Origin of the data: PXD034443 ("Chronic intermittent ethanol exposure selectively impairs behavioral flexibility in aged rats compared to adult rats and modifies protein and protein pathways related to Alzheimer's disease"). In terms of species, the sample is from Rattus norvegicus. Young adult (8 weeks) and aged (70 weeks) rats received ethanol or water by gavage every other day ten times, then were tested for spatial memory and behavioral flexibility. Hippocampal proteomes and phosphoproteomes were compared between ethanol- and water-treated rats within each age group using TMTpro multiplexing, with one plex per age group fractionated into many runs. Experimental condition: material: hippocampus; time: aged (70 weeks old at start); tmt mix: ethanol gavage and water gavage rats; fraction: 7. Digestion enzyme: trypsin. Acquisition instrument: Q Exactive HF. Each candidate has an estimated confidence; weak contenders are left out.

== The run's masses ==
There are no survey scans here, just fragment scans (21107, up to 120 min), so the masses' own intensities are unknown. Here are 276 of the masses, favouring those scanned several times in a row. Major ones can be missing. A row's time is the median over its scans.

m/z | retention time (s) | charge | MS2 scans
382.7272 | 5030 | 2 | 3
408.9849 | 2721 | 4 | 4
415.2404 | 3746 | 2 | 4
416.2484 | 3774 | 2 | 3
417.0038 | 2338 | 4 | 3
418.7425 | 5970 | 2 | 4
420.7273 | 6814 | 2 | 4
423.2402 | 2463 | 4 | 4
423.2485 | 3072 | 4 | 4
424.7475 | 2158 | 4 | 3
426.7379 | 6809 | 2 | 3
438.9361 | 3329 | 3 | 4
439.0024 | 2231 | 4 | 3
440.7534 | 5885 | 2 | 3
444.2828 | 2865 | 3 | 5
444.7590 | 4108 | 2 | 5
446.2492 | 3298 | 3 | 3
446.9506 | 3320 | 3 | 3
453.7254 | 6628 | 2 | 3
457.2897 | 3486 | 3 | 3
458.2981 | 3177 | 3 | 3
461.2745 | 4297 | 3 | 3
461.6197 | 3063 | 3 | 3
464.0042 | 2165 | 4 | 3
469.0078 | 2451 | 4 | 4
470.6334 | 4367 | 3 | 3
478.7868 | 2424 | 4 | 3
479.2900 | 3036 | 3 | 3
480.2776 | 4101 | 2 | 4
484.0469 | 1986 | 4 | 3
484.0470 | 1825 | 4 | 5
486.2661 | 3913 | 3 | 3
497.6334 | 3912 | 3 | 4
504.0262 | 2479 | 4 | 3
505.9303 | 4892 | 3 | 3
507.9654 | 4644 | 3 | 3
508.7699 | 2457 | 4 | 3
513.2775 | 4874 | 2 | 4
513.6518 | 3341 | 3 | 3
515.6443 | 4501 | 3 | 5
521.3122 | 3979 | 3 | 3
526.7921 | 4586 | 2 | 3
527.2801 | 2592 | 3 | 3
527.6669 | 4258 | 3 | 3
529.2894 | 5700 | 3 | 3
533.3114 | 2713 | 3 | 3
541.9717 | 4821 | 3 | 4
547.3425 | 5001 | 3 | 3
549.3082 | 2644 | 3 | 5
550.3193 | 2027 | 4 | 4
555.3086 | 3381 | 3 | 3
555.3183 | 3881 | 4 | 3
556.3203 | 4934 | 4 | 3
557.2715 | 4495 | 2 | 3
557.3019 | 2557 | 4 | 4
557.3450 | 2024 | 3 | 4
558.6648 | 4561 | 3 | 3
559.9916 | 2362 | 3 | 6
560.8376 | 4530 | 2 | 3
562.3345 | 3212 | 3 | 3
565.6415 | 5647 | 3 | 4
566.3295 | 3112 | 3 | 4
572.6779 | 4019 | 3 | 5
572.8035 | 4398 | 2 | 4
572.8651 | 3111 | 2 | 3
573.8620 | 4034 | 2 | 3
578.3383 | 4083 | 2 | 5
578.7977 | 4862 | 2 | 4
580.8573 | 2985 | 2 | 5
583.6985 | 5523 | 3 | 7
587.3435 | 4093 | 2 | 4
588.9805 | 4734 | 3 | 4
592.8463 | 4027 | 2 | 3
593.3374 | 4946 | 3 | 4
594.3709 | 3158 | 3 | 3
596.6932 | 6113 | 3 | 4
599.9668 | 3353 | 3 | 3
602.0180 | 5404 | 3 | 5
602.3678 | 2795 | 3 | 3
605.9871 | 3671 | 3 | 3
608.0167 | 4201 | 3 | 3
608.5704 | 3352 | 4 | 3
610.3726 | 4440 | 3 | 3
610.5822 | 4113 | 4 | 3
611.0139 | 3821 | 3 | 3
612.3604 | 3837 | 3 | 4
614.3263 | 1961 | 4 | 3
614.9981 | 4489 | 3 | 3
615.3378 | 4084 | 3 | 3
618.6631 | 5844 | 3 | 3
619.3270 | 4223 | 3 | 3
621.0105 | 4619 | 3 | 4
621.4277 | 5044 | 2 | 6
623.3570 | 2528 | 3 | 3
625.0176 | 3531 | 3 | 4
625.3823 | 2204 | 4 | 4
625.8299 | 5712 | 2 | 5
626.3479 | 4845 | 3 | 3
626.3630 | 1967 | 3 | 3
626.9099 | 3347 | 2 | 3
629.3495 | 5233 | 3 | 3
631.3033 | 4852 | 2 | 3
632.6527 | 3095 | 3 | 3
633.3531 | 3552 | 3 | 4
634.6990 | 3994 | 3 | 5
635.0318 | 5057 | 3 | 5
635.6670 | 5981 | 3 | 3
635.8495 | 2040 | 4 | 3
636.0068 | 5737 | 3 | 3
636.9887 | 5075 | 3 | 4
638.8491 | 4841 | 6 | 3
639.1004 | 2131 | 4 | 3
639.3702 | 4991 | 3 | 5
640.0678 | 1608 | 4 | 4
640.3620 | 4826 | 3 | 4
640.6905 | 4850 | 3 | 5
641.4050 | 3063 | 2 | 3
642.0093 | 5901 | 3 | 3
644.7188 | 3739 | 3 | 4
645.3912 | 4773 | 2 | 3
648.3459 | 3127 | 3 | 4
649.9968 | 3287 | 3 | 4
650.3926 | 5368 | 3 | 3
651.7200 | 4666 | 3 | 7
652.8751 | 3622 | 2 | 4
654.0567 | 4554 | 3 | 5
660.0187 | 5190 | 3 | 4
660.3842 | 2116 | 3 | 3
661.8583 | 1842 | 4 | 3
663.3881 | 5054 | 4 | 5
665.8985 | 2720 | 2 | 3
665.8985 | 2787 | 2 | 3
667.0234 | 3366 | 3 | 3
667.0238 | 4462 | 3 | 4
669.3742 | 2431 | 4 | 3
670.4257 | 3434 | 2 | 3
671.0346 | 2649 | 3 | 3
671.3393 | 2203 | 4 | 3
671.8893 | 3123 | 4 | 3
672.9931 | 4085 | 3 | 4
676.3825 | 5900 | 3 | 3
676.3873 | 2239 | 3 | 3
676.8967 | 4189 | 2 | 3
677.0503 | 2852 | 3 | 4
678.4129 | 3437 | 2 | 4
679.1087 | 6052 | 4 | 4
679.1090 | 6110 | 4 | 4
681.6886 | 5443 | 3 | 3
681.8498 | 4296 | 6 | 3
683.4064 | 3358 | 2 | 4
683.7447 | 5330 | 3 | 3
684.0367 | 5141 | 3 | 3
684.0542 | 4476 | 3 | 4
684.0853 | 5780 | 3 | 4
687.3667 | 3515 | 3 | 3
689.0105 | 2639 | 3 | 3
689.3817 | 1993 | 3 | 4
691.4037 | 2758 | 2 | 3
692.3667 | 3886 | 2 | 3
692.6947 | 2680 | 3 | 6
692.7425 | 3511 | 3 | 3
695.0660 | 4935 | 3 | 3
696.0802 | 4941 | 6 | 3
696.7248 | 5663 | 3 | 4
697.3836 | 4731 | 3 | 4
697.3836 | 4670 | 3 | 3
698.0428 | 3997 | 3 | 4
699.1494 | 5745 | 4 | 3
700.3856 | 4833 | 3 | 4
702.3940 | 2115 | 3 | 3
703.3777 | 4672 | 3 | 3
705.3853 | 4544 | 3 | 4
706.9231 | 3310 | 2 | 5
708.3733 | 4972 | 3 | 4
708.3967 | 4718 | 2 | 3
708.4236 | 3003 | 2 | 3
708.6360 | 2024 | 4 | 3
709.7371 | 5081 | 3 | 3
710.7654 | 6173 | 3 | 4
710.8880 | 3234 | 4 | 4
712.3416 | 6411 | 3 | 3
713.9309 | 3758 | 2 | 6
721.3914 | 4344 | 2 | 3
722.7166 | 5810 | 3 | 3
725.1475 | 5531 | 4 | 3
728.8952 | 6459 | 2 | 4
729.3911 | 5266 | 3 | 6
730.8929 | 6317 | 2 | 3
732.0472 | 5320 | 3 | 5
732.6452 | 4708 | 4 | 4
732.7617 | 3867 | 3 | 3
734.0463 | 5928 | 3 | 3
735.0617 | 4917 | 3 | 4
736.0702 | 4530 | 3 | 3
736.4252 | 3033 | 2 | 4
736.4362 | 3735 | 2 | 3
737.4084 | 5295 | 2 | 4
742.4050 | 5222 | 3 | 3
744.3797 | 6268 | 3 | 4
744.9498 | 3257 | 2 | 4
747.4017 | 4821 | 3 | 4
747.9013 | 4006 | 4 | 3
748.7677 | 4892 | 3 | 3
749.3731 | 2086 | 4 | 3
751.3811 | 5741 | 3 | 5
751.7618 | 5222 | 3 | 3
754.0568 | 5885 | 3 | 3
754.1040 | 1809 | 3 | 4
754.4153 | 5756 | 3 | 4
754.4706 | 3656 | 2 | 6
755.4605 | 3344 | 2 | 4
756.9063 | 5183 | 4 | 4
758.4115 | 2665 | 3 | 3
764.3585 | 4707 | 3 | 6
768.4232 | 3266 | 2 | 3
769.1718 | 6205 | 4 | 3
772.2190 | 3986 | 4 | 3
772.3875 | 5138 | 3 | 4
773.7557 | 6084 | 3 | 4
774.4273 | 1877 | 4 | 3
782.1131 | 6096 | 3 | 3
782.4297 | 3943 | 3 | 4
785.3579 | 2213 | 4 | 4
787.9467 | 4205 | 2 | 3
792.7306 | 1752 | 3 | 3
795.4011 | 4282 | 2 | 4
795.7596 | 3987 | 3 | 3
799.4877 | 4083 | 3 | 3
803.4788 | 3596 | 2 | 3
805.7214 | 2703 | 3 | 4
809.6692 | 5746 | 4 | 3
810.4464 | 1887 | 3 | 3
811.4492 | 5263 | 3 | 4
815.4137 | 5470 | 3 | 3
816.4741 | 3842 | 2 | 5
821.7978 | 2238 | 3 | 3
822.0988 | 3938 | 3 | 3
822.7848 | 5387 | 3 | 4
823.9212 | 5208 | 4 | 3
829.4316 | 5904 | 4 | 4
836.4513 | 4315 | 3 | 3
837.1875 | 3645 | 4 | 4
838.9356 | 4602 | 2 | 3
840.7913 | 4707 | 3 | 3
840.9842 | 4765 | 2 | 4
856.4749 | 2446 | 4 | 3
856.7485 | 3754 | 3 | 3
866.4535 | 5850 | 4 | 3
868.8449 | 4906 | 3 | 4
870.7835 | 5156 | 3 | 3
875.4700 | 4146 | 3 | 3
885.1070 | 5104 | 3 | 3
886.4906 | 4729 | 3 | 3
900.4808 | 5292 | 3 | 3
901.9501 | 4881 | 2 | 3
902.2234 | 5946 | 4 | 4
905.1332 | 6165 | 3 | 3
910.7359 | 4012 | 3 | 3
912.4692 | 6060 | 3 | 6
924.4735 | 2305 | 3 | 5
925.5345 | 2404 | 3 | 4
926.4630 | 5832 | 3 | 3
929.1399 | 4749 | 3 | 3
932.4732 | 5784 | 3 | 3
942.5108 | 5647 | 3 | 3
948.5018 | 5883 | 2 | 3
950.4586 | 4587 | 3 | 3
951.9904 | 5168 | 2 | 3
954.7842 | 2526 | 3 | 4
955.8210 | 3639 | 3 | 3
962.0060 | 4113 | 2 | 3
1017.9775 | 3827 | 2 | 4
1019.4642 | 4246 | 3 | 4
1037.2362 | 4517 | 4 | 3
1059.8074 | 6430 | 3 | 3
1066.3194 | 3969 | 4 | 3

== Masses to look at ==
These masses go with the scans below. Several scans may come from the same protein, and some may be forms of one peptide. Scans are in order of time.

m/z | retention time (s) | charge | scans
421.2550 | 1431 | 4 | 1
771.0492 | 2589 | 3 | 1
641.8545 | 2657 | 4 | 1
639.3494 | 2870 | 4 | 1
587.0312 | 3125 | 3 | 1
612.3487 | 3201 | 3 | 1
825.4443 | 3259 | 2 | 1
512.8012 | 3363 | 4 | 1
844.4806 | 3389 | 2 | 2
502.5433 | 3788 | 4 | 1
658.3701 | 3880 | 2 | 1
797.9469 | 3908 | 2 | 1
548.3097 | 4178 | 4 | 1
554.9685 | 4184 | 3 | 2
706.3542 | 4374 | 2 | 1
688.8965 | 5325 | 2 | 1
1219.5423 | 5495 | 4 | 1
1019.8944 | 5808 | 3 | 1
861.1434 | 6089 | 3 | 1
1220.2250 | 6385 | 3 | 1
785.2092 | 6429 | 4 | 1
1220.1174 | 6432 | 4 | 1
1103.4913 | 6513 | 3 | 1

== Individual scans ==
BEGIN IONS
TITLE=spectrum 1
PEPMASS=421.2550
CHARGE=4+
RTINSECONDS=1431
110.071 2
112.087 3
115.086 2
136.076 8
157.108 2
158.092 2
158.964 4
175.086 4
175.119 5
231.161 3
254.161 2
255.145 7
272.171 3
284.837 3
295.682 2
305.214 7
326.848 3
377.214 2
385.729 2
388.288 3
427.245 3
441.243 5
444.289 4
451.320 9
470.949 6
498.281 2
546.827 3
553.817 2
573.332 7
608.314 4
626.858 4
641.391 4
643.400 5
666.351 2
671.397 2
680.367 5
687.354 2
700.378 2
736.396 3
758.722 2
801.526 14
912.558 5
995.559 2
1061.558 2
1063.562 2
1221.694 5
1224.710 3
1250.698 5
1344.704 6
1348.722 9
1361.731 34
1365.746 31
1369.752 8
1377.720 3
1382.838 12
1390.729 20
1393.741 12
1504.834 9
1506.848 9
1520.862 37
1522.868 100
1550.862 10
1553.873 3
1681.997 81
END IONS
Marked peaks: 175.12 is y1 +R | 272.17 is y2 +P | 801.53 is y4 +PK(tmtpro) | 546.83 is y6^2+ +YQ | 1221.69 is y7 +E | 231.16 is b1^2+ +(tmtpro)-R | 295.68 is b2^2+ +E | 377.21 is b3^2+ +Y | 441.24 is b4^2+ +Q | 470.95 is b6^3+ +PK(tmtpro) | 157.11 is y1-18 | 158.09 is y1-17 | 254.16 is y2-18 | 255.15 is y2-17 | 912.56 is y5-17 | 573.33 is b2-17 | 736.40 is b3-17 | 1682.00 is precursor | 112.09 is immonium R-17 | 136.08 is immonium Y | 305.21 is intact tag
Top hit: (tmtpro)-REYQPK(tmtpro)PR (90%)
From: Endophilin-A1 (Sh3gl2, O35179)

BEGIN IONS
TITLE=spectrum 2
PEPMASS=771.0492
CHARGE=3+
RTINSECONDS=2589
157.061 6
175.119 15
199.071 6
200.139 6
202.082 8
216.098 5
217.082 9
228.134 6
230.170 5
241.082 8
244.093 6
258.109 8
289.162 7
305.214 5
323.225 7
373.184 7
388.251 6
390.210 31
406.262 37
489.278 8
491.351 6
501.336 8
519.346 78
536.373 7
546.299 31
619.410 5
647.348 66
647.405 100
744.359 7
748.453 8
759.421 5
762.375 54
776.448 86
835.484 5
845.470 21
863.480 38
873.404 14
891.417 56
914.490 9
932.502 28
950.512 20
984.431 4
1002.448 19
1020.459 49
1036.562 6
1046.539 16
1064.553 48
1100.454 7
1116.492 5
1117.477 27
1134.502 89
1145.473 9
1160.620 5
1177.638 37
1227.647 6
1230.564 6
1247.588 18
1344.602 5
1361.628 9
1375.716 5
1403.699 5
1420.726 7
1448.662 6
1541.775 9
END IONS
Marked peaks: 175.12 is y1 +R | 289.16 is y2 +N | 390.21 is y3 +T | 489.28 is y4 +V | 546.30 is y5 +G | 647.35 is y6 +T | 762.38 is y7 +D | 891.42 is y8 +E | 1020.46 is y9 +E | 1134.50 is y10 +N | 1247.59 is y11 +L | 1361.63 is y12 +N | 1448.66 is y13 +S | 406.26 is b1 +(tmtpro)-T | 519.35 is b2 +I | 647.41 is b3 +Q | 776.45 is b4 +E | 863.48 is b5 +S | 950.51 is b6 +S | 1064.55 is b7 +N | 1177.64 is b8 +L | 1420.73 is b10 +NE | 373.18 is y3-17 | 744.36 is y7-18 | 873.40 is y8-18 | 1002.45 is y9-18 | 1116.49 is y10-18 | 1117.48 is y10-17 | 1230.56 is y11-17 | 1344.60 is y12-17 | 501.34 is b2-18 | 759.42 is b4-17 | 845.47 is b5-18 | 932.50 is b6-18 | 1046.54 is b7-18 | 1160.62 is b8-17 | 1403.70 is b10-17 | 491.35 is a2 | 619.41 is a3 | 748.45 is a4 | 835.48 is a5 | 1036.56 is a7 | 199.07 is internal ES-18 | 200.14 is internal NL-28 | 202.08 is internal SN | 216.10 is internal TN | 217.08 is internal ES | 228.13 is internal NL | 244.09 is internal NE | 258.11 is internal QE | 305.21 is intact tag
Top hit: (tmtpro)-TIQESSNLNEEDTGVTNR (99%)
From: Rho GTPase-activating protein 21 (Arhgap21, A0A8I6GDA1)

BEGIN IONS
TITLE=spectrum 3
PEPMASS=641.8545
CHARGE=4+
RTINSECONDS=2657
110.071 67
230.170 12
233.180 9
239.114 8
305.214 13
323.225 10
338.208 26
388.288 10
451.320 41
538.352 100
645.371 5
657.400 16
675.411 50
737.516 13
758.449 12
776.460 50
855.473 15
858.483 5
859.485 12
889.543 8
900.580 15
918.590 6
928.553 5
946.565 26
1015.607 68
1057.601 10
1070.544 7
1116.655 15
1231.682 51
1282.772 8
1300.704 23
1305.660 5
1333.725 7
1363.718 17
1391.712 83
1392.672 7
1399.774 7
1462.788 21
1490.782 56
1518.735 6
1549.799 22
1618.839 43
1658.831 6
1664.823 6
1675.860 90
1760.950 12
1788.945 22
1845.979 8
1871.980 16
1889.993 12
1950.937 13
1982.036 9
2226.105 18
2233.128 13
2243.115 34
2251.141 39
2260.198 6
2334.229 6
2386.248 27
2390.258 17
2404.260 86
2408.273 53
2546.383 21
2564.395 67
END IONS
Marked peaks: 451.32 is y1 +K(tmtpro) | 538.35 is y2 +S | 675.41 is y3 +H | 338.21 is y3^2+ | 776.46 is y4 +T | 889.54 is y5 +L | 946.57 is y6 +G | 1333.73 is y9 +C(cam)VQ | 1549.80 is y11 +TD | 1664.82 is y12 +N(deam) | 737.52 is b1 +(tmtpro)-K(tmtpro) | 900.58 is b2 +Y | 1015.61 is b3 +N(deam) | 1116.66 is b4 +T | 1231.68 is b5 +D | 1391.71 is b6 +C(cam) | 1490.78 is b7 +V | 1618.84 is b8 +Q | 1675.86 is b9 +G | 1788.95 is b10 +L | 1889.99 is b11 +T | 657.40 is y3-18 | 758.45 is y4-18 | 928.55 is y6-18 | 1057.60 is y7-17 | 1658.83 is b9-17 | 1871.98 is b11-18 | 1363.72 is a6 | 1462.79 is a7 | 1760.95 is a10 | 855.47 is precursor^3+ | 2564.40 is precursor | 239.11 is internal TH | 110.07 is immonium H | 305.21 is intact tag
Top hit: (tmtpro)-K(tmtpro)YN(deam)TDC(cam)VQGLTHSK(tmtpro) (99%)
From: Sodium/potassium-transporting ATPase subunit alpha-3 (Atp1a3, P06687)

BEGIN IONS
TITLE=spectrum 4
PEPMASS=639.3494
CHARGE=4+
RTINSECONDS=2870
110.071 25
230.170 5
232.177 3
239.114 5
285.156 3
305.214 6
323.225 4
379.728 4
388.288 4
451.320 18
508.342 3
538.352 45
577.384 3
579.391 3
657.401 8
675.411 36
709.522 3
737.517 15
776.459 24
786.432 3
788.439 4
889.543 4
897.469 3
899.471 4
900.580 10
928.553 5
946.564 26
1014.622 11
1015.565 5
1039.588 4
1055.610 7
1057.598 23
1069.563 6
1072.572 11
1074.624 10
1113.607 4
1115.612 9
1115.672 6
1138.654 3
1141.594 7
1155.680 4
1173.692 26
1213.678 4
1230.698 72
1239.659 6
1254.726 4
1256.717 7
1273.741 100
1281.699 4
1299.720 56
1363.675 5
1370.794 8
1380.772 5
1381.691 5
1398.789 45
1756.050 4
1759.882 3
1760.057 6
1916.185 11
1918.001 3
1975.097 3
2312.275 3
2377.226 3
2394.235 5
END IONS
Against scan 3, this peptide measures about 10.02 Da lighter. Shared peaks include scan 3's b1, b2, y1, y2, y3, y4, y5 and y6. Shifted by that mass: that scan's b6 to 1381.69.
Marked peaks: 451.32 is y1 +K(tmtpro) | 538.35 is y2 +S | 675.41 is y3 +H | 776.46 is y4 +T | 889.54 is y5 +L | 946.56 is y6 +G | 1074.62 is y7 +Q | 1173.69 is y8 +V | 737.52 is b1 +(tmtpro)-K(tmtpro) | 900.58 is b2 +Y | 1014.62 is b3 +N | 1115.67 is b4 +T | 1230.70 is b5 +D | 1381.69 is b6 +C(triox) | 657.40 is y3-18 | 379.73 is y4-18^2+ | 928.55 is y6-18 | 1057.60 is y7-17 | 1155.68 is y8-18 | 1213.68 is b5-17 | 1363.68 is b6-18 | 709.52 is a1 | 239.11 is internal TH | 285.16 is internal VQG | 110.07 is immonium H | 305.21 is intact tag
Top hit: (tmtpro)-K(tmtpro)YNTDC(triox)VQGLTHSK(tmtpro) (90%)
From: Sodium/potassium-transporting ATPase subunit alpha-3 (Atp1a3, P06687)

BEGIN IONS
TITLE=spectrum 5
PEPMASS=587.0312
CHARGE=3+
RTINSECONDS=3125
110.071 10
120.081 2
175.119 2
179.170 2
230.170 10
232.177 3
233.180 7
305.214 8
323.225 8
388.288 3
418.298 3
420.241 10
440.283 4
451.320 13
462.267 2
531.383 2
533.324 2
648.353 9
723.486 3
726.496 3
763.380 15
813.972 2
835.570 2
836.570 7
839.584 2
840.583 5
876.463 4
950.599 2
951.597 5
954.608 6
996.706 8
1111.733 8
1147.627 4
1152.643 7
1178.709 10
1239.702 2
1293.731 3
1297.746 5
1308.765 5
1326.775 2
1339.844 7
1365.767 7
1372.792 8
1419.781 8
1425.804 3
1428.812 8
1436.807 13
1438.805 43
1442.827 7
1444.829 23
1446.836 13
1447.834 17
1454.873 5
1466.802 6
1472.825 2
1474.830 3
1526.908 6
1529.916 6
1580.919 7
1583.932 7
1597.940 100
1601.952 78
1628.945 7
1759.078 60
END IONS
Marked peaks: 451.32 is y1 +K(tmtpro) | 996.71 is y3 +LK(tmtpro) | 1111.73 is y4 +D | 1339.84 is y6 +LD | 420.24 is b1 +(tmtpro)-D | 533.32 is b2 +L | 648.35 is b3 +D | 763.38 is b4 +D | 876.46 is b5 +L | 1308.77 is b6 +K(tmtpro) | 1759.08 is precursor | 305.21 is intact tag
Top hit: (tmtpro)-DLDDLK(tmtpro)K(tmtpro) (85%)
From: Sodium/potassium-transporting ATPase subunit alpha-3 (Atp1a3, P06687)

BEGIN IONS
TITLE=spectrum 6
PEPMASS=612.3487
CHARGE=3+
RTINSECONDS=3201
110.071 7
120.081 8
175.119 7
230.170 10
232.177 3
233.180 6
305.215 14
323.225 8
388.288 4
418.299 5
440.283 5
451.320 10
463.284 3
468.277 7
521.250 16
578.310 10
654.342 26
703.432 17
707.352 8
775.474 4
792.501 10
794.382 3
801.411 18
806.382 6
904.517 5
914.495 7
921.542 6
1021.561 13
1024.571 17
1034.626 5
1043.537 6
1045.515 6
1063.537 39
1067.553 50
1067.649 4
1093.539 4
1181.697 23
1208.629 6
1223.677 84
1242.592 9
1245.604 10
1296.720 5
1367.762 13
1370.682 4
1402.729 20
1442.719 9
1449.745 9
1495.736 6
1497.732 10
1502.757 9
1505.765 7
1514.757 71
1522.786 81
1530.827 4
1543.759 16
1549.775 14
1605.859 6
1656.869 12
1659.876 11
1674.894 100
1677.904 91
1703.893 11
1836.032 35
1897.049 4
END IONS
Marked peaks: 451.32 is y1 +K(tmtpro) | 792.50 is y4 +ANR | 921.54 is y5 +E | 1034.63 is y6 +I | 1181.70 is y7 +F | 1296.72 is y8 +D | 1367.76 is y9 +A | 468.28 is b1 +(tmtpro)-Y | 654.34 is b3 +AD | 801.41 is b4 +F | 914.50 is b5 +I | 1043.54 is b6 +E | 775.47 is y4-17 | 904.52 is y5-17 | 440.28 is a1 | 120.08 is immonium F | 305.22 is intact tag
Top hit: (tmtpro)-YADFIEANRK(tmtpro) (90%)
From: Rho GTPase-activating protein 21 (Arhgap21, A0A8I6GDA1)

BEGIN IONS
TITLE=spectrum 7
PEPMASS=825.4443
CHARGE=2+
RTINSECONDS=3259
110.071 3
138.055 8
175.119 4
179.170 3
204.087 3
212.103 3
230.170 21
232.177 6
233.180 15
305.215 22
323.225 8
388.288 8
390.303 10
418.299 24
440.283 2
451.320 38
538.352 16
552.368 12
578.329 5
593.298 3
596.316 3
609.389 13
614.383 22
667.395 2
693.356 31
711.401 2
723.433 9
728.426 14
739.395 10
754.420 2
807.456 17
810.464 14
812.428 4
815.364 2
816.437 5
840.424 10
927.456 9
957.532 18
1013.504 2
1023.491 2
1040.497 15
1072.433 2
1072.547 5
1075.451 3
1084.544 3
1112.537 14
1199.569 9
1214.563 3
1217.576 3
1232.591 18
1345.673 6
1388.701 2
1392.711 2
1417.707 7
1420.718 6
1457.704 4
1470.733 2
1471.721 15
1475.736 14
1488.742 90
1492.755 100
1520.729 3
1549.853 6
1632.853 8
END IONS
Marked peaks: 451.32 is y1 +K(tmtpro) | 538.35 is y2 +S | 609.39 is y3 +A | 723.43 is y4 +N | 810.46 is y5 +S | 957.53 is y6 +F | 1232.59 is y8 +C(cam)D | 418.30 is b1 +(tmtpro)-I | 578.33 is b2 +C(cam) | 693.36 is b3 +D | 840.42 is b4 +F | 927.46 is b5 +S | 1112.54 is b7 +NA | 1199.57 is b8 +S | 1023.49 is b6-18 | 390.30 is a1 | 812.43 is a4 | 1084.54 is a7 | 816.44 is precursor-18^2+ | 305.22 is intact tag
Top hit: (tmtpro)-IC(cam)DFSNASK(tmtpro) (99%)
From: Peroxisomal multifunctional enzyme type 2 (Hsd17b4, P97852)

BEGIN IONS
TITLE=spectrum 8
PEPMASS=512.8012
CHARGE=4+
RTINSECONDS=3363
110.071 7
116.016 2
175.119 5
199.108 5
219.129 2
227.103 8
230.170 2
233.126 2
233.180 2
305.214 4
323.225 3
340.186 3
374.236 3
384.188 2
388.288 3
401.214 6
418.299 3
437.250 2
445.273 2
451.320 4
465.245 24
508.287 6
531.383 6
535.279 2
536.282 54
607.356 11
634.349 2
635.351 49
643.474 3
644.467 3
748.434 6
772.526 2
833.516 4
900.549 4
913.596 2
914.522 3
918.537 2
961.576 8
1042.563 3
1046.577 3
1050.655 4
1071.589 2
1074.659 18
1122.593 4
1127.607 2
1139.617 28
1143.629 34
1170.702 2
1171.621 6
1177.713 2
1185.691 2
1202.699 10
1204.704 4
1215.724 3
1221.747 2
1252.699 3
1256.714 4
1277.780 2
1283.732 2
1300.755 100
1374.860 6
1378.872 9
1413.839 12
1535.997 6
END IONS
Marked peaks: 175.12 is y1 +R | 401.21 is y3 +PE | 833.52 is y4 +K(tmtpro) | 961.58 is y5 +Q | 1074.66 is y6 +I | 1300.76 is y8 +PE | 1413.84 is y9 +L | 465.25 is b1 +(tmtpro)-C(cam) | 536.28 is b2 +A | 635.35 is b3 +V | 748.43 is b4 +L | 384.19 is y3-17 | 1185.69 is y7-18 | 1283.73 is y8-17 | 437.25 is a1 | 508.29 is a2 | 607.36 is a3 | 199.11 is internal PE-28 | 227.10 is internal PE | 340.19 is internal LPE | 900.55 is internal PEIQK(tmtpro) | 305.21 is intact tag
Top hit: (tmtpro)-C(cam)AVLPEIQK(tmtpro)PER (99%)
From: SEC61 translocon subunit alpha 2 (Sec61a2, A0A8I6AEC5)

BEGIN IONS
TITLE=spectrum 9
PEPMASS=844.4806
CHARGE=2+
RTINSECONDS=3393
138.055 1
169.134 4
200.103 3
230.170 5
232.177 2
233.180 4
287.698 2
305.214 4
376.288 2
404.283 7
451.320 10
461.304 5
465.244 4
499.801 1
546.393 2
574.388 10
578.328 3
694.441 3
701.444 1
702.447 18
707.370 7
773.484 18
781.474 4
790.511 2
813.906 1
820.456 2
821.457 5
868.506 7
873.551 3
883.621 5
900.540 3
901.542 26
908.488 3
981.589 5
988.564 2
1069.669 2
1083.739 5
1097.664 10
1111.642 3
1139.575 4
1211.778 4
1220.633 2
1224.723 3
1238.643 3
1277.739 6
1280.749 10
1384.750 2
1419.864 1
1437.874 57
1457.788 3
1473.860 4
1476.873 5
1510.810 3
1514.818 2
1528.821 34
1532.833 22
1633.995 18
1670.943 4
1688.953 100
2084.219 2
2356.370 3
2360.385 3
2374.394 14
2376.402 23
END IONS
Marked peaks: 451.32 is y1 +K(tmtpro) | 694.44 is y4 +GSV | 781.47 is y5 +S | 868.51 is y6 +S | 981.59 is y7 +L | 465.24 is b1 +(tmtpro)-C(cam) | 578.33 is b2 +I | 707.37 is b3 +E | 820.46 is b4 +L | 305.21 is intact tag
Top hit: (tmtpro)-C(cam)IELSSGSVK(tmtpro) (90%)
From: Sodium/potassium-transporting ATPase subunit alpha-3 (Atp1a3, P06687)

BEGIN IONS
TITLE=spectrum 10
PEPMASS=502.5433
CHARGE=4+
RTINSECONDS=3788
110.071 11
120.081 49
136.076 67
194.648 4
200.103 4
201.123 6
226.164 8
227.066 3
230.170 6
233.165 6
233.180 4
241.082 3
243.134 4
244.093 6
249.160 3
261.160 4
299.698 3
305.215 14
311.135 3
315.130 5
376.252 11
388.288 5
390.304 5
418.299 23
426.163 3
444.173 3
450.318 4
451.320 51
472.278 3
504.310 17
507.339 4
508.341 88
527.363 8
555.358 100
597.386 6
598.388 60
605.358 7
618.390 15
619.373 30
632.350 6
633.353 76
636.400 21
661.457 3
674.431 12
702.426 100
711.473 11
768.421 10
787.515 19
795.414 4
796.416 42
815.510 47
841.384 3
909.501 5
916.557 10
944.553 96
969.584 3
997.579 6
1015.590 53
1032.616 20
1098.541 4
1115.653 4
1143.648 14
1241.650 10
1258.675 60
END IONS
Marked peaks: 451.32 is y1 +K(tmtpro) | 226.16 is y1^2+ | 508.34 is y2 +G | 636.40 is y3 +Q | 418.30 is b1 +(tmtpro)-I | 555.36 is b2 +H | 702.43 is b3 +F | 815.51 is b4 +I | 944.55 is b5 +E | 1015.59 is b6 +A | 1143.65 is b7 +Q | 1258.68 is b8 +D | 618.39 is y3-18 | 619.37 is y3-17 | 997.58 is b6-18 | 1241.65 is b8-17 | 390.30 is a1 | 527.36 is a2 | 674.43 is a3 | 787.52 is a4 | 916.56 is a5 | 1115.65 is a7 | 200.10 is internal AQ | 233.17 is internal FI-28 | 243.13 is internal IE | 244.09 is internal QD | 261.16 is internal FI | 315.13 is internal AQD | 444.17 is internal EAQD | 110.07 is immonium H | 120.08 is immonium F | 305.22 is intact tag
Top hit: (tmtpro)-IHFIEAQDLQGK(tmtpro) (99%)
From: Extended synaptotagmin 2 (Esyt2, A0ABK0L8J3)

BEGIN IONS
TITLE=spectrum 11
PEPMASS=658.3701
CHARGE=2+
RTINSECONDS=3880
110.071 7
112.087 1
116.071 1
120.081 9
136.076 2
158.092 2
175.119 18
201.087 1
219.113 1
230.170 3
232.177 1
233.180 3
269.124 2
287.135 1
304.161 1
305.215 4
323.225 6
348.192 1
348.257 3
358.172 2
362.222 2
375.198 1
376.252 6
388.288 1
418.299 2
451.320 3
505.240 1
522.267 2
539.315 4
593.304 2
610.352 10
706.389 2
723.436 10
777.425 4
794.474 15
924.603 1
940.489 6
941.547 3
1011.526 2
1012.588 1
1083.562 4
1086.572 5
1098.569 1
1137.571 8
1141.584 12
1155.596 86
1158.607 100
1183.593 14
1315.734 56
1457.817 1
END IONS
Marked peaks: 175.12 is y1 +R | 304.16 is y2 +E | 375.20 is y3 +A | 522.27 is y4 +F | 593.30 is y5 +A | 706.39 is y6 +L | 777.43 is y7 +A | 940.49 is y8 +Y | 376.25 is b1 +(tmtpro)-A | 539.32 is b2 +Y | 610.35 is b3 +A | 723.44 is b4 +L | 794.47 is b5 +A | 941.55 is b6 +F | 1012.59 is b7 +A | 158.09 is y1-17 | 287.14 is y2-17 | 358.17 is y3-17 | 505.24 is y4-17 | 348.26 is a1 | 1315.73 is precursor | 348.19 is internal YAL | 112.09 is immonium R-17 | 120.08 is immonium F | 136.08 is immonium Y | 305.22 is intact tag
Top hit: (tmtpro)-AYALAFAER (99%)
From: Peroxisomal multifunctional enzyme type 2 (Hsd17b4, P97852)

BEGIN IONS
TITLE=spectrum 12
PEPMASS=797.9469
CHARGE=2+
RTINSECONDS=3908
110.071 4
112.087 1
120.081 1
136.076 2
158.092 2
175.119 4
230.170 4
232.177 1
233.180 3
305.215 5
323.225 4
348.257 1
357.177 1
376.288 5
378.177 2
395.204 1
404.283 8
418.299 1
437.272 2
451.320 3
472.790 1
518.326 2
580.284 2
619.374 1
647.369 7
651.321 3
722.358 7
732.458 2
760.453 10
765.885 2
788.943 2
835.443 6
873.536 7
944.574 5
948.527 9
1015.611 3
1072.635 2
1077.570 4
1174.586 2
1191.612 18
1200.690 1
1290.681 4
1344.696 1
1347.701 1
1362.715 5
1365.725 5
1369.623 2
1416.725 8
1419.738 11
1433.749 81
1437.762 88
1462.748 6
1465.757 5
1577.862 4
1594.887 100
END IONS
Marked peaks: 175.12 is y1 +R | 395.20 is y3 +YG | 580.28 is y5 +GQ | 651.32 is y6 +A | 722.36 is y7 +A | 835.44 is y8 +I | 948.53 is y9 +L | 1077.57 is y10 +E | 1191.61 is y11 +N | 404.28 is b1 +(tmtpro)-V | 518.33 is b2 +N | 647.37 is b3 +E | 760.45 is b4 +L | 873.54 is b5 +I | 944.57 is b6 +A | 1015.61 is b7 +A | 1072.64 is b8 +G | 1200.69 is b9 +Q | 158.09 is y1-17 | 378.18 is y3-17 | 1174.59 is y11-17 | 376.29 is a1 | 619.37 is a3 | 732.46 is a4 | 788.94 is precursor-18^2+ | 1594.89 is precursor | 357.18 is internal NEL | 112.09 is immonium R-17 | 136.08 is immonium Y | 305.22 is intact tag
Top hit: (tmtpro)-VNELIAAGQYGR (99%)
From: Large ribosomal subunit protein bL21m (Mrpl21, A0A8I5ZYV7)

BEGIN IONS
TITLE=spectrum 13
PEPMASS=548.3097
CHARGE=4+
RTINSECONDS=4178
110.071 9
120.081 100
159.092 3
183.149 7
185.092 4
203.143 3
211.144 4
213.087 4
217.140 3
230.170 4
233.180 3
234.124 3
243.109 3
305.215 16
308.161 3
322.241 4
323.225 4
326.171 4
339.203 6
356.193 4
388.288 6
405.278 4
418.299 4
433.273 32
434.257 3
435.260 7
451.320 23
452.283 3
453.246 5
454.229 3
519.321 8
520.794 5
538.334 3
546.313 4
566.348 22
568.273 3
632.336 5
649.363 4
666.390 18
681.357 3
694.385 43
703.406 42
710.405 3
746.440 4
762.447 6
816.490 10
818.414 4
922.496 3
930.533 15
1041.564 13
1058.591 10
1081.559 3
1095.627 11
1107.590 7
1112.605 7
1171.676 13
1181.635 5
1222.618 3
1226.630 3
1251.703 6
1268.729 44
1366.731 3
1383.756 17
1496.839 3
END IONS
Marked peaks: 451.32 is y1 +K(tmtpro) | 566.35 is y2 +D | 703.41 is y3 +H | 816.49 is y4 +L | 930.53 is y5 +N | 1058.59 is y6 +Q | 1171.68 is y7 +L | 1268.73 is y8 +P | 1383.76 is y9 +D | 1496.84 is y10 +I | 433.27 is b1 +(tmtpro)-Q | 694.39 is b3 +NF | 922.50 is b5 +ID | 1041.56 is y6-17 | 520.79 is y6-18^2+ | 1251.70 is y8-17 | 1366.73 is y9-17 | 405.28 is a1 | 519.32 is a2 | 666.39 is a3 | 183.15 is internal PL-28 | 185.09 is internal DP-28 | 211.14 is internal PL | 213.09 is internal DP | 243.11 is internal QN | 326.17 is internal IDP | 339.20 is internal PLQ | 356.19 is internal LQN | 453.25 is internal PLQN | 454.23 is internal DPLQ | 110.07 is immonium H | 120.08 is immonium F | 305.22 is intact tag
Top hit: (tmtpro)-QNFIDPLQNLHDK(tmtpro) (99%)
From: Endophilin-A1 (Sh3gl2, O35179)

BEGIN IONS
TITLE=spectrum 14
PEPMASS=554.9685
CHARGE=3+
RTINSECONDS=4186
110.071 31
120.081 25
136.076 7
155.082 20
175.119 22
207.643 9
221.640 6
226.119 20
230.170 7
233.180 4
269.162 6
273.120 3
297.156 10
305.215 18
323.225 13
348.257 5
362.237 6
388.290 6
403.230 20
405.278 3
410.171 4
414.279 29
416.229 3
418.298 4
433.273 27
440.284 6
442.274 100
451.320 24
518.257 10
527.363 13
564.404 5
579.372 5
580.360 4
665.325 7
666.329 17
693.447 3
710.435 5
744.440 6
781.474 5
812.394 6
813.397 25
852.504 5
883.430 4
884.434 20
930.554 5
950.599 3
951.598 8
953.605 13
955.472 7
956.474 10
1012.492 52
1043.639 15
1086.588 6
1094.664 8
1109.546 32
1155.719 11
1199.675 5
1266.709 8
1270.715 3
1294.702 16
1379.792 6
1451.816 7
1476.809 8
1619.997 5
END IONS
Marked peaks: 175.12 is y1 +R | 403.23 is y3 +ID | 518.26 is y4 +D | 665.33 is y5 +F | 812.39 is y6 +F | 883.43 is y7 +A | 442.27 is b1 +(tmtpro)-H | 221.64 is b1^2+ | 273.12 is y2-17 | 414.28 is a1 | 527.36 is a2 | 226.12 is internal PGA | 297.16 is internal PGAA | 410.17 is internal FFD | 110.07 is immonium H | 120.08 is immonium F | 305.22 is intact tag
Top hit: (tmtpro)-HIPGAAFFDIDR (99%)
From: 3-mercaptopyruvate sulfurtransferase (Mpst, P97532)

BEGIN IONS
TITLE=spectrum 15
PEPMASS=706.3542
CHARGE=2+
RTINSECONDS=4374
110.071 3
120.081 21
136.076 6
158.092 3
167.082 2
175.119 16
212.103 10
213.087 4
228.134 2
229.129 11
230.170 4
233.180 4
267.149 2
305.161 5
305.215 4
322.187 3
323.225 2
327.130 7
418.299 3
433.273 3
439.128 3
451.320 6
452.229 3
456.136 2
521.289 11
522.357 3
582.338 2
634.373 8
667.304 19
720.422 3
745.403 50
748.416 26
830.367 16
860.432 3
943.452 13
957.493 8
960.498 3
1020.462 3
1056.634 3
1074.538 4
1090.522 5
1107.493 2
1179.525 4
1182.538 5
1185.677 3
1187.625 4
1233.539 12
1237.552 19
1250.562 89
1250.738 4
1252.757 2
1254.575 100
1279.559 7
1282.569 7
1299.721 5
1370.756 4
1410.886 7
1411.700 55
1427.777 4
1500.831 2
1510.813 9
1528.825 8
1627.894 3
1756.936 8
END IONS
Marked peaks: 175.12 is y1 +R | 322.19 is y2 +F | 582.34 is y4 +LF | 745.40 is y5 +Y | 860.43 is y6 +D | 1020.46 is y7 +C(cam) | 667.30 is b3 +(tmtpro)-SC(cam)D | 830.37 is b4 +Y | 943.45 is b5 +L | 1090.52 is b6 +F | 158.09 is y1-17 | 305.16 is y2-17 | 452.23 is y3-17 | 1411.70 is precursor | 439.13 is internal C(cam)DY | 120.08 is immonium F | 136.08 is immonium Y | 305.22 is intact tag
Top hit: (tmtpro)-SC(cam)DYLFFR (99%)
From: Cilia- and flagella-associated protein 418 (Cfap418, Q6AY71)

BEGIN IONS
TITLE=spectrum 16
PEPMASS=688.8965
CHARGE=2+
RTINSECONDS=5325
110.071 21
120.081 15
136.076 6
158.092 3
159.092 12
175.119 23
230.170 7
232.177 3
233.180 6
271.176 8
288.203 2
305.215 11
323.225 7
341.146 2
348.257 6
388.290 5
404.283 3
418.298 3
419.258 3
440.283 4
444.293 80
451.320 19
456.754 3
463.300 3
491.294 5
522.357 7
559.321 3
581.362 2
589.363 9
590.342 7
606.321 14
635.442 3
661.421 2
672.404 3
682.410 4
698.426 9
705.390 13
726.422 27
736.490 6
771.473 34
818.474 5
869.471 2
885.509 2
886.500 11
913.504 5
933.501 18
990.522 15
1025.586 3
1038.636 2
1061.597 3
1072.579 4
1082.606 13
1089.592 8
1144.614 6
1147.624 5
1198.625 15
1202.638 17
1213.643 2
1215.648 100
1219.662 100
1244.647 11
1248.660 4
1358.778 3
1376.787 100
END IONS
Marked peaks: 175.12 is y1 +R | 288.20 is y2 +I | 444.29 is y4 +GV | 559.32 is y5 +D | 672.40 is y6 +L | 771.47 is y7 +V | 886.50 is y8 +D | 491.29 is b1 +(tmtpro)-W | 606.32 is b2 +D | 705.39 is b3 +V | 818.47 is b4 +L | 933.50 is b5 +D | 990.52 is b6 +G | 1089.59 is b7 +V | 158.09 is y1-17 | 271.18 is y2-17 | 869.47 is y8-17 | 463.30 is a1 | 1061.60 is a7 | 1376.79 is precursor | 159.09 is immonium W | 305.22 is intact tag
Top hit: (tmtpro)-WDVLDGVIR (99%)
From: Neuron navigator 3 (Nav3, A0A8I6ANV3)

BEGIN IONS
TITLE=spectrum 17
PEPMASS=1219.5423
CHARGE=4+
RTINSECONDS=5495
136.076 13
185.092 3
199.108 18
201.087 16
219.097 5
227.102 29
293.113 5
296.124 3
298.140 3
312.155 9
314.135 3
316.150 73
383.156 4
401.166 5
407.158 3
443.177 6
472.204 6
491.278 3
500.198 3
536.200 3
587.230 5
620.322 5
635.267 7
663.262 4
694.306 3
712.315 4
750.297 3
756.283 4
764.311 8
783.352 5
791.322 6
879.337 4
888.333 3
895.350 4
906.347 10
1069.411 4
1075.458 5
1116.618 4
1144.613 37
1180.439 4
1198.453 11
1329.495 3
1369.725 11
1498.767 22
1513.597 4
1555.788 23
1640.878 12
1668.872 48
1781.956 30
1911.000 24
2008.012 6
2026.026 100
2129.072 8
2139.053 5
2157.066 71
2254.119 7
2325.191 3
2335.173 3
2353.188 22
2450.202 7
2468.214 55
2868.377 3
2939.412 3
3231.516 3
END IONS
Marked peaks: none made
Top hit: none found

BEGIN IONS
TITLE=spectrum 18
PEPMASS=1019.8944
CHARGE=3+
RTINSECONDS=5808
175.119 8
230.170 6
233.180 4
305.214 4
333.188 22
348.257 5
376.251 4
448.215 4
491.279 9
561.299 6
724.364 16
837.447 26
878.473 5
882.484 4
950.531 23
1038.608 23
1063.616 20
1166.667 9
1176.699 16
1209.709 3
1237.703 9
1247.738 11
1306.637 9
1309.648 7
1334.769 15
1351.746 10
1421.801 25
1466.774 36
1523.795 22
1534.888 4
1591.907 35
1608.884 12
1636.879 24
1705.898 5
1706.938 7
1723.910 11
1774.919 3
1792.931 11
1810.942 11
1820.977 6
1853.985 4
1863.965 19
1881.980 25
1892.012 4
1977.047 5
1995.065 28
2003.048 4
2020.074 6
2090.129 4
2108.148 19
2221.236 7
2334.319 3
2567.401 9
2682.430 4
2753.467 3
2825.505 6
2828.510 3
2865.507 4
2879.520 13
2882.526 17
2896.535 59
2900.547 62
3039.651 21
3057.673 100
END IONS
Marked peaks: 175.12 is y1 +R | 333.19 is y3 +SA | 448.22 is y4 +D | 561.30 is y5 +L | 724.36 is y6 +Y | 837.45 is y7 +L | 950.53 is y8 +I | 1063.62 is y9 +L | 1176.70 is y10 +L | 1247.74 is y11 +A | 1334.77 is y12 +S | 1421.80 is y13 +S | 1534.89 is y14 +L | 1591.91 is y15 +G | 1706.94 is y16 +D | 1820.98 is y17 +N | 1892.01 is y18 +A | 2020.07 is y19 +Q | 2567.40 is y21 +K(tmtpro)D | 2682.43 is y22 +D | 376.25 is b1 +(tmtpro)-A | 491.28 is b2 +D | 1038.61 is b4 +K(tmtpro)D | 1166.67 is b5 +Q | 1237.70 is b6 +A | 1351.75 is b7 +N | 1466.77 is b8 +D | 1523.80 is b9 +G | 1636.88 is b10 +L | 1723.91 is b11 +S | 1810.94 is b12 +S | 1881.98 is b13 +A | 1995.07 is b14 +L | 2108.15 is b15 +L | 2221.24 is b16 +I | 2334.32 is b17 +L | 2003.05 is y19-17 | 1705.90 is b11-18 | 1792.93 is b12-18 | 1863.97 is b13-18 | 1977.05 is b14-18 | 2090.13 is b15-18 | 348.26 is a1 | 1209.71 is a6 | 1608.88 is a10 | 1853.99 is a13 | 3057.67 is precursor | 305.21 is intact tag
Top hit: (tmtpro)-ADK(tmtpro)DQANDGLSSALLILYLDSAR (99%)
From: Extended synaptotagmin 2 (Esyt2, A0ABK0L8J3)

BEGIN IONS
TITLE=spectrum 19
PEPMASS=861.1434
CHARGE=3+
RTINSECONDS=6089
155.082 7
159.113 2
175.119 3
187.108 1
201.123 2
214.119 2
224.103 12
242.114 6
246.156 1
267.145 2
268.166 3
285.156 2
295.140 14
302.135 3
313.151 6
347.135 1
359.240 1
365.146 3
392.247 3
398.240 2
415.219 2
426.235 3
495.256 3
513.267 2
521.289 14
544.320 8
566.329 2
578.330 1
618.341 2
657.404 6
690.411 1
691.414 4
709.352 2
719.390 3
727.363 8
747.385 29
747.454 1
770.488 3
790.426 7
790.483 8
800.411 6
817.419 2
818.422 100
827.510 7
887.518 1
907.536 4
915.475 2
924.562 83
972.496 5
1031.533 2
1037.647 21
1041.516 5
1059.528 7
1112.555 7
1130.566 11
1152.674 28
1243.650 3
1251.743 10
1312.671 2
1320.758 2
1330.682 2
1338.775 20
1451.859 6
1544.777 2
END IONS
Marked peaks: 175.12 is y1 +R | 246.16 is y2 +A | 359.24 is y3 +L | 544.32 is y5 +GQ | 657.40 is y6 +L | 770.49 is y7 +L | 827.51 is y8 +G | 924.56 is y9 +P | 1037.65 is y10 +L | 1152.67 is y11 +D | 1251.74 is y12 +V | 1338.78 is y13 +S | 1451.86 is y14 +L | 392.25 is b1 +(tmtpro)-S | 521.29 is b2 +E | 618.34 is b3 +P | 747.39 is b4 +E | 818.42 is b5 +A | 915.48 is b6 +P | 972.50 is b7 +G | 1059.53 is b8 +S | 1130.57 is b9 +A | 1243.65 is b10 +L | 1330.68 is b11 +S | 1544.78 is b13 +VD | 907.54 is y9-17 | 1320.76 is y13-18 | 800.41 is b5-18 | 1041.52 is b8-18 | 1112.56 is b9-18 | 1312.67 is b11-18 | 719.39 is a4 | 790.43 is a5 | 1031.53 is a8 | 155.08 is internal PG | 159.11 is internal SV-28 | 187.11 is internal SV | 201.12 is internal LS | 224.10 is internal PGS-18 | 242.11 is internal PGS | 268.17 is internal LPG | 302.14 is internal SVD | 313.15 is internal APGS | 415.22 is internal LSVD | 426.24 is internal PGSAL | 513.27 is internal PGSALS | 566.33 is internal PGLLGQ
Top hit: (tmtpro)-SEPEAPGSALSVDLPGLLGQLAR (99%)
From: Extended synaptotagmin 2 (Esyt2, A0ABK0L8J3)

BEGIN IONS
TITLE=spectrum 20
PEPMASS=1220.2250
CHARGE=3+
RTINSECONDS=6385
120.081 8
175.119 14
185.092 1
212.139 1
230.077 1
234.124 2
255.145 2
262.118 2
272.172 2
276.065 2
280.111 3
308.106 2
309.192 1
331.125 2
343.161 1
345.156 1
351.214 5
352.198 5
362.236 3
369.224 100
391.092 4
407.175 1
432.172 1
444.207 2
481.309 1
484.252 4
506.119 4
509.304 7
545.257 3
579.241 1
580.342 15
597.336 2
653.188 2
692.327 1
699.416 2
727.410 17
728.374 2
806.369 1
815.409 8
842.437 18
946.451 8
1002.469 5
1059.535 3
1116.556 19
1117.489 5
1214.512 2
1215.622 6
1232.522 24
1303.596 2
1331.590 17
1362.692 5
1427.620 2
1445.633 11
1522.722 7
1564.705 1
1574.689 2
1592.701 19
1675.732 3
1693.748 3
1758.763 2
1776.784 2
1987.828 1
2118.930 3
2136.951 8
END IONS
Marked peaks: 175.12 is y1 +R | 272.17 is y2 +P | 369.22 is y3 +P | 484.25 is y4 +D | 597.34 is y5 +I | 728.37 is y6 +M | 815.41 is y7 +S | 946.45 is y8 +M | 1059.54 is y9 +L | 1116.56 is y10 +G | 1215.62 is y11 +V | 1362.69 is y12 +F | 1522.72 is y13 +C(cam) | 362.24 is b1 +(tmtpro)-G | 509.30 is b2 +F | 580.34 is b3 +A | 727.41 is b4 +F | 842.44 is b5 +D | 1002.47 is b6 +C(cam) | 1117.49 is b7 +D | 1232.52 is b8 +D | 1331.59 is b9 +V | 1445.63 is b10 +N | 1592.70 is b11 +F | 1693.75 is b12 +T | 2136.95 is b16 | 255.15 is y2-17 | 351.21 is y3-18 | 352.20 is y3-17 | 1214.51 is b8-18 | 1427.62 is b10-18 | 1574.69 is b11-18 | 1675.73 is b12-18 | 1776.78 is b13-18 | 2118.93 is b16-18 | 481.31 is a2 | 699.42 is a4 | 1303.60 is a9 | 1564.71 is a11 | 230.08 is internal DN | 234.12 is internal NF-28 | 262.12 is internal NF | 276.07 is internal DC(cam) | 280.11 is internal C(cam)F-28 | 308.11 is internal C(cam)F | 331.13 is internal TDN | 343.16 is internal DNL | 391.09 is internal DC(cam)D | 407.18 is internal C(cam)FV | 432.17 is internal TTDN | 444.21 is internal TDNL | 506.12 is internal DC(cam)DD | 120.08 is immonium F
Top hit: (tmtpro)-GFAFDC(cam)DDVNFTTDNLC(cam)FVGLMSMIDPPR (99%)
From: Sodium/potassium-transporting ATPase subunit alpha-3 (Atp1a3, P06687)

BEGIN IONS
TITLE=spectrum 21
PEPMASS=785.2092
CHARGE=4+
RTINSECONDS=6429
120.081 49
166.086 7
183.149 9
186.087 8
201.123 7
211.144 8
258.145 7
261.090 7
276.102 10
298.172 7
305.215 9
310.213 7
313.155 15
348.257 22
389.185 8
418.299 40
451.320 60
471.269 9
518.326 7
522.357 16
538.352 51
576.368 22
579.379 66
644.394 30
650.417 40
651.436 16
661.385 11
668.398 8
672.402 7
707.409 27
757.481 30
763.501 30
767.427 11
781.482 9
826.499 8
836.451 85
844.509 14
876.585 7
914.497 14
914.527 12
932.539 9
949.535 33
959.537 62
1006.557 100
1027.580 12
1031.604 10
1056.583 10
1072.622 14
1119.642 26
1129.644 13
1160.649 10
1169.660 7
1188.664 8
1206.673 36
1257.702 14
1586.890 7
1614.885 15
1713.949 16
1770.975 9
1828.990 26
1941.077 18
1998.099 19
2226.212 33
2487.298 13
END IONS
Marked peaks: 451.32 is y1 +K(tmtpro) | 522.36 is y2 +A | 579.38 is y3 +G | 650.42 is y4 +A | 763.50 is y5 +L | 876.59 is y6 +L | 576.37 is b3 +(tmtpro)-GTL | 707.41 is b4 +M | 836.45 is b5 +E | 949.54 is b6 +L | 1006.56 is b7 +G | 1119.64 is b8 +I | 1206.67 is b9 +S | 1188.66 is b9-18 | 183.15 is internal PI-28 | 201.12 is internal IS | 211.14 is internal PI | 258.15 is internal GIS | 261.09 is internal ME | 276.10 is internal M(ox)Q | 310.21 is internal PIV | 389.19 is internal IM(ox)Q | 305.22 is intact tag
Top hit: (tmtpro)-GTLMELGISPIVTSGLIM(ox)QLLAGAK(tmtpro) (99%)
From: SEC61 translocon subunit alpha 2 (Sec61a2, A0A8I6AEC5)

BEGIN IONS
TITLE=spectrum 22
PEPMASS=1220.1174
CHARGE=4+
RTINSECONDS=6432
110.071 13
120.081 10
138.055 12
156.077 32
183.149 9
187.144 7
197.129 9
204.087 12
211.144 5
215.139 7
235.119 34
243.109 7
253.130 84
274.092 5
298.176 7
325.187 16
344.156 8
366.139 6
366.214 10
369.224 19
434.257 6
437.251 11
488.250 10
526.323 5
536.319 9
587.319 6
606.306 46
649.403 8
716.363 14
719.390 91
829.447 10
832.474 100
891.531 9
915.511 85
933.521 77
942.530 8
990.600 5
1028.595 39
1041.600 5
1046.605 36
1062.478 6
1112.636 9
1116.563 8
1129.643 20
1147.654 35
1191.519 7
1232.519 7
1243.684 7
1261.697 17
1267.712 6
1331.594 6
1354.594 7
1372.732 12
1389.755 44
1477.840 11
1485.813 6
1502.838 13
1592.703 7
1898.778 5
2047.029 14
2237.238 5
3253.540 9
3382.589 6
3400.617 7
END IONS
Marked peaks: 156.08 is y1 +H | 253.13 is y2 +P | 366.21 is y3 +L | 437.25 is y4 +A | 536.32 is y5 +V | 649.40 is y6 +L | 891.53 is y8 +EI | 990.60 is y9 +V | 1267.71 is y11 +NY | 1477.84 is y13 +PI | 434.26 is b1 +(tmtpro)-E | 606.31 is b3 +GD | 719.39 is b4 +I | 832.47 is b5 +I | 933.52 is b6 +T | 1046.61 is b7 +L | 1147.65 is b8 +T | 1261.70 is b9 +N | 1389.76 is b10 +Q | 1502.84 is b11 +I | 2047.03 is b15 | 3253.54 is b26 | 3400.62 is b27 +F | 235.12 is y2-18 | 915.51 is b6-18 | 1028.60 is b7-18 | 1129.64 is b8-18 | 1243.68 is b9-18 | 1372.73 is b10-17 | 1485.81 is b11-17 | 3382.59 is b27-18 | 183.15 is internal PI-28 | 187.14 is internal IT-28 | 197.13 is internal IT-18 | 211.14 is internal PI | 215.14 is internal IT | 243.11 is internal NQ | 325.19 is internal PIN | 344.16 is internal TNQ | 488.25 is internal PINY | 587.32 is internal PINYV | 716.36 is internal PINYVE | 110.07 is immonium H | 120.08 is immonium F
Top hit: (tmtpro)-EGDIITLTNQIDENWYEGMLHGQSGFFPINYVEILVALPH (99%)
From: Endophilin-A1 (Sh3gl2, O35179)

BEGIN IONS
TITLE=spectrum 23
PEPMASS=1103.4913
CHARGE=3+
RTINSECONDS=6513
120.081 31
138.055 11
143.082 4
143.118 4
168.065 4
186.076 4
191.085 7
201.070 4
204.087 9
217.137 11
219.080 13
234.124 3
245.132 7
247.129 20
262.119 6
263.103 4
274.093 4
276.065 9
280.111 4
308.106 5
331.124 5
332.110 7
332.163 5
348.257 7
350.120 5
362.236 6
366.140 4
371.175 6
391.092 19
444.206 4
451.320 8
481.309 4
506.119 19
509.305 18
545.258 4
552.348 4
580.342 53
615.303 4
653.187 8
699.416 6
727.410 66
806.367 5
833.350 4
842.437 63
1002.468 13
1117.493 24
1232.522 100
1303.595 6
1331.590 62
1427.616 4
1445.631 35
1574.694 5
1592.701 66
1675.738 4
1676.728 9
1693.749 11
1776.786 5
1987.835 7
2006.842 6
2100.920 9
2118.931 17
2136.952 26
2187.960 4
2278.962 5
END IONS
Relative to scan 20, the neutral mass is about 350.20 Da lighter. Shared peaks include scan 20's b6, b7, b8, b9, b10, b11, b12 and b16. Shifted by that mass: that scan's y5 to 247.13 (y2 here).
Marked peaks: 247.13 is y2 +ID | 362.24 is b1 +(tmtpro)-G | 509.31 is b2 +F | 580.34 is b3 +A | 727.41 is b4 +F | 842.44 is b5 +D | 1002.47 is b6 +C(cam) | 1117.49 is b7 +D | 1232.52 is b8 +D | 1331.59 is b9 +V | 1445.63 is b10 +N | 1592.70 is b11 +F | 1693.75 is b12 +T | 2136.95 is b16 | 1427.62 is b10-18 | 1574.69 is b11-18 | 1675.74 is b12-18 | 1676.73 is b12-17 | 1776.79 is b13-18 | 2006.84 is b15-17 | 2118.93 is b16-18 | 2278.96 is b17-18 | 481.31 is a2 | 552.35 is a3 | 699.42 is a4 | 1303.60 is a9 | 191.09 is internal MS-28 | 201.07 is internal MS-18 | 217.14 is internal LM-28 | 219.08 is internal MS | 234.12 is internal NF-28 | 245.13 is internal LM | 262.12 is internal NF | 263.10 is internal FD | 276.07 is internal DC(cam) | 280.11 is internal C(cam)F-28 | 308.11 is internal C(cam)F | 331.12 is internal TDN | 332.11 is internal MSM-18 | 332.16 is internal LMS | 350.12 is internal MSM | 391.09 is internal DC(cam)D | 444.21 is internal TDNL | 506.12 is internal DC(cam)DD | 120.08 is immonium F
Top hit: (tmtpro)-GFAFDC(cam)DDVNFTTDNLC(cam)FVGLMSMID (99%)
From: Sodium/potassium-transporting ATPase subunit alpha-3 (Atp1a3, P06687)

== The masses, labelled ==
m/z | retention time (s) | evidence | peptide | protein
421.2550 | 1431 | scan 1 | (tmtpro)-REYQPK(tmtpro)PR | Sh3gl2
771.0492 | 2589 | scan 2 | (tmtpro)-TIQESSNLNEEDTGVTNR | Arhgap21
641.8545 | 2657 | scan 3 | (tmtpro)-K(tmtpro)YN(deam)TDC(cam)VQGLTHSK(tmtpro) | Atp1a3
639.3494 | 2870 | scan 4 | (tmtpro)-K(tmtpro)YNTDC(triox)VQGLTHSK(tmtpro) | Atp1a3
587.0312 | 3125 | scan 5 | (tmtpro)-DLDDLK(tmtpro)K(tmtpro) | Atp1a3
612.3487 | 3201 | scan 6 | (tmtpro)-YADFIEANRK(tmtpro) | Arhgap21
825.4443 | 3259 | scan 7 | (tmtpro)-IC(cam)DFSNASK(tmtpro) | Hsd17b4
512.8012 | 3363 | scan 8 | (tmtpro)-C(cam)AVLPEIQK(tmtpro)PER | Sec61a2
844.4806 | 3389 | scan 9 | (tmtpro)-C(cam)IELSSGSVK(tmtpro) | Atp1a3
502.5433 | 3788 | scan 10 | (tmtpro)-IHFIEAQDLQGK(tmtpro) | Esyt2
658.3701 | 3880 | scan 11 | (tmtpro)-AYALAFAER | Hsd17b4
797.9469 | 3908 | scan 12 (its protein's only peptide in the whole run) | (tmtpro)-VNELIAAGQYGR | Mrpl21 (rests on one peptide)
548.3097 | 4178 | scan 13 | (tmtpro)-QNFIDPLQNLHDK(tmtpro) | Sh3gl2
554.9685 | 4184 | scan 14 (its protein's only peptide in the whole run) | (tmtpro)-HIPGAAFFDIDR | Mpst (rests on one peptide)
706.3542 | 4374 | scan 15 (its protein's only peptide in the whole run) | (tmtpro)-SC(cam)DYLFFR | Cfap418 (rests on one peptide)
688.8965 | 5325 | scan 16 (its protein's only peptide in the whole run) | (tmtpro)-WDVLDGVIR | Nav3 (rests on one peptide)
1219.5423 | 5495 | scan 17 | unknown | -
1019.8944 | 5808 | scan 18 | (tmtpro)-ADK(tmtpro)DQANDGLSSALLILYLDSAR | Esyt2
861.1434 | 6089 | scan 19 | (tmtpro)-SEPEAPGSALSVDLPGLLGQLAR | Esyt2
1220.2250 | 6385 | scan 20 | (tmtpro)-GFAFDC(cam)DDVNFTTDNLC(cam)FVGLMSMIDPPR | Atp1a3
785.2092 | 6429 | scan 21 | (tmtpro)-GTLMELGISPIVTSGLIM(ox)QLLAGAK(tmtpro) | Sec61a2
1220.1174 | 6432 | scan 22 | (tmtpro)-EGDIITLTNQIDENWYEGMLHGQSGFFPINYVEILVALPH | Sh3gl2
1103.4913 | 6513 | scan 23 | (tmtpro)-GFAFDC(cam)DDVNFTTDNLC(cam)FVGLMSMID | Atp1a3

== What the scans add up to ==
- Scans 1, 13 and 22: 3 peptides of Endophilin-A1 (Sh3gl2, O35179). These scans cover residues 137-149, 253-260 and 313-352 of its 352 residues.
- Scans 2 and 6: 2 peptides of Rho GTPase-activating protein 21 (Arhgap21, A0A8I6GDA1). These scans cover residues 1065-1082 and 1272-1281 of its 1981 residues.
- Scans 3, 4, 5, 9, 20 and 23: 5 peptides of Sodium/potassium-transporting ATPase subunit alpha-3 (Atp1a3, P06687). These scans cover residues 21-27, 44-57, 449-458 and 558-586 of its 1013 residues.
- Scans 7 and 11: 2 peptides of Peroxisomal multifunctional enzyme type 2 (Hsd17b4, P97852). These scans cover residues 24-32 and 276-284 of its 735 residues.
- Scans 8 and 21: 2 peptides of SEC61 translocon subunit alpha 2 (Sec61a2, A0A8I6AEC5). These scans cover residues 13-24 and 74-98 of its 510 residues.
- Scans 10, 18 and 19: 3 peptides of Extended synaptotagmin 2 (Esyt2, A0ABK0L8J3). These scans cover residues 20-42, 313-324 and 448-470 of its 900 residues.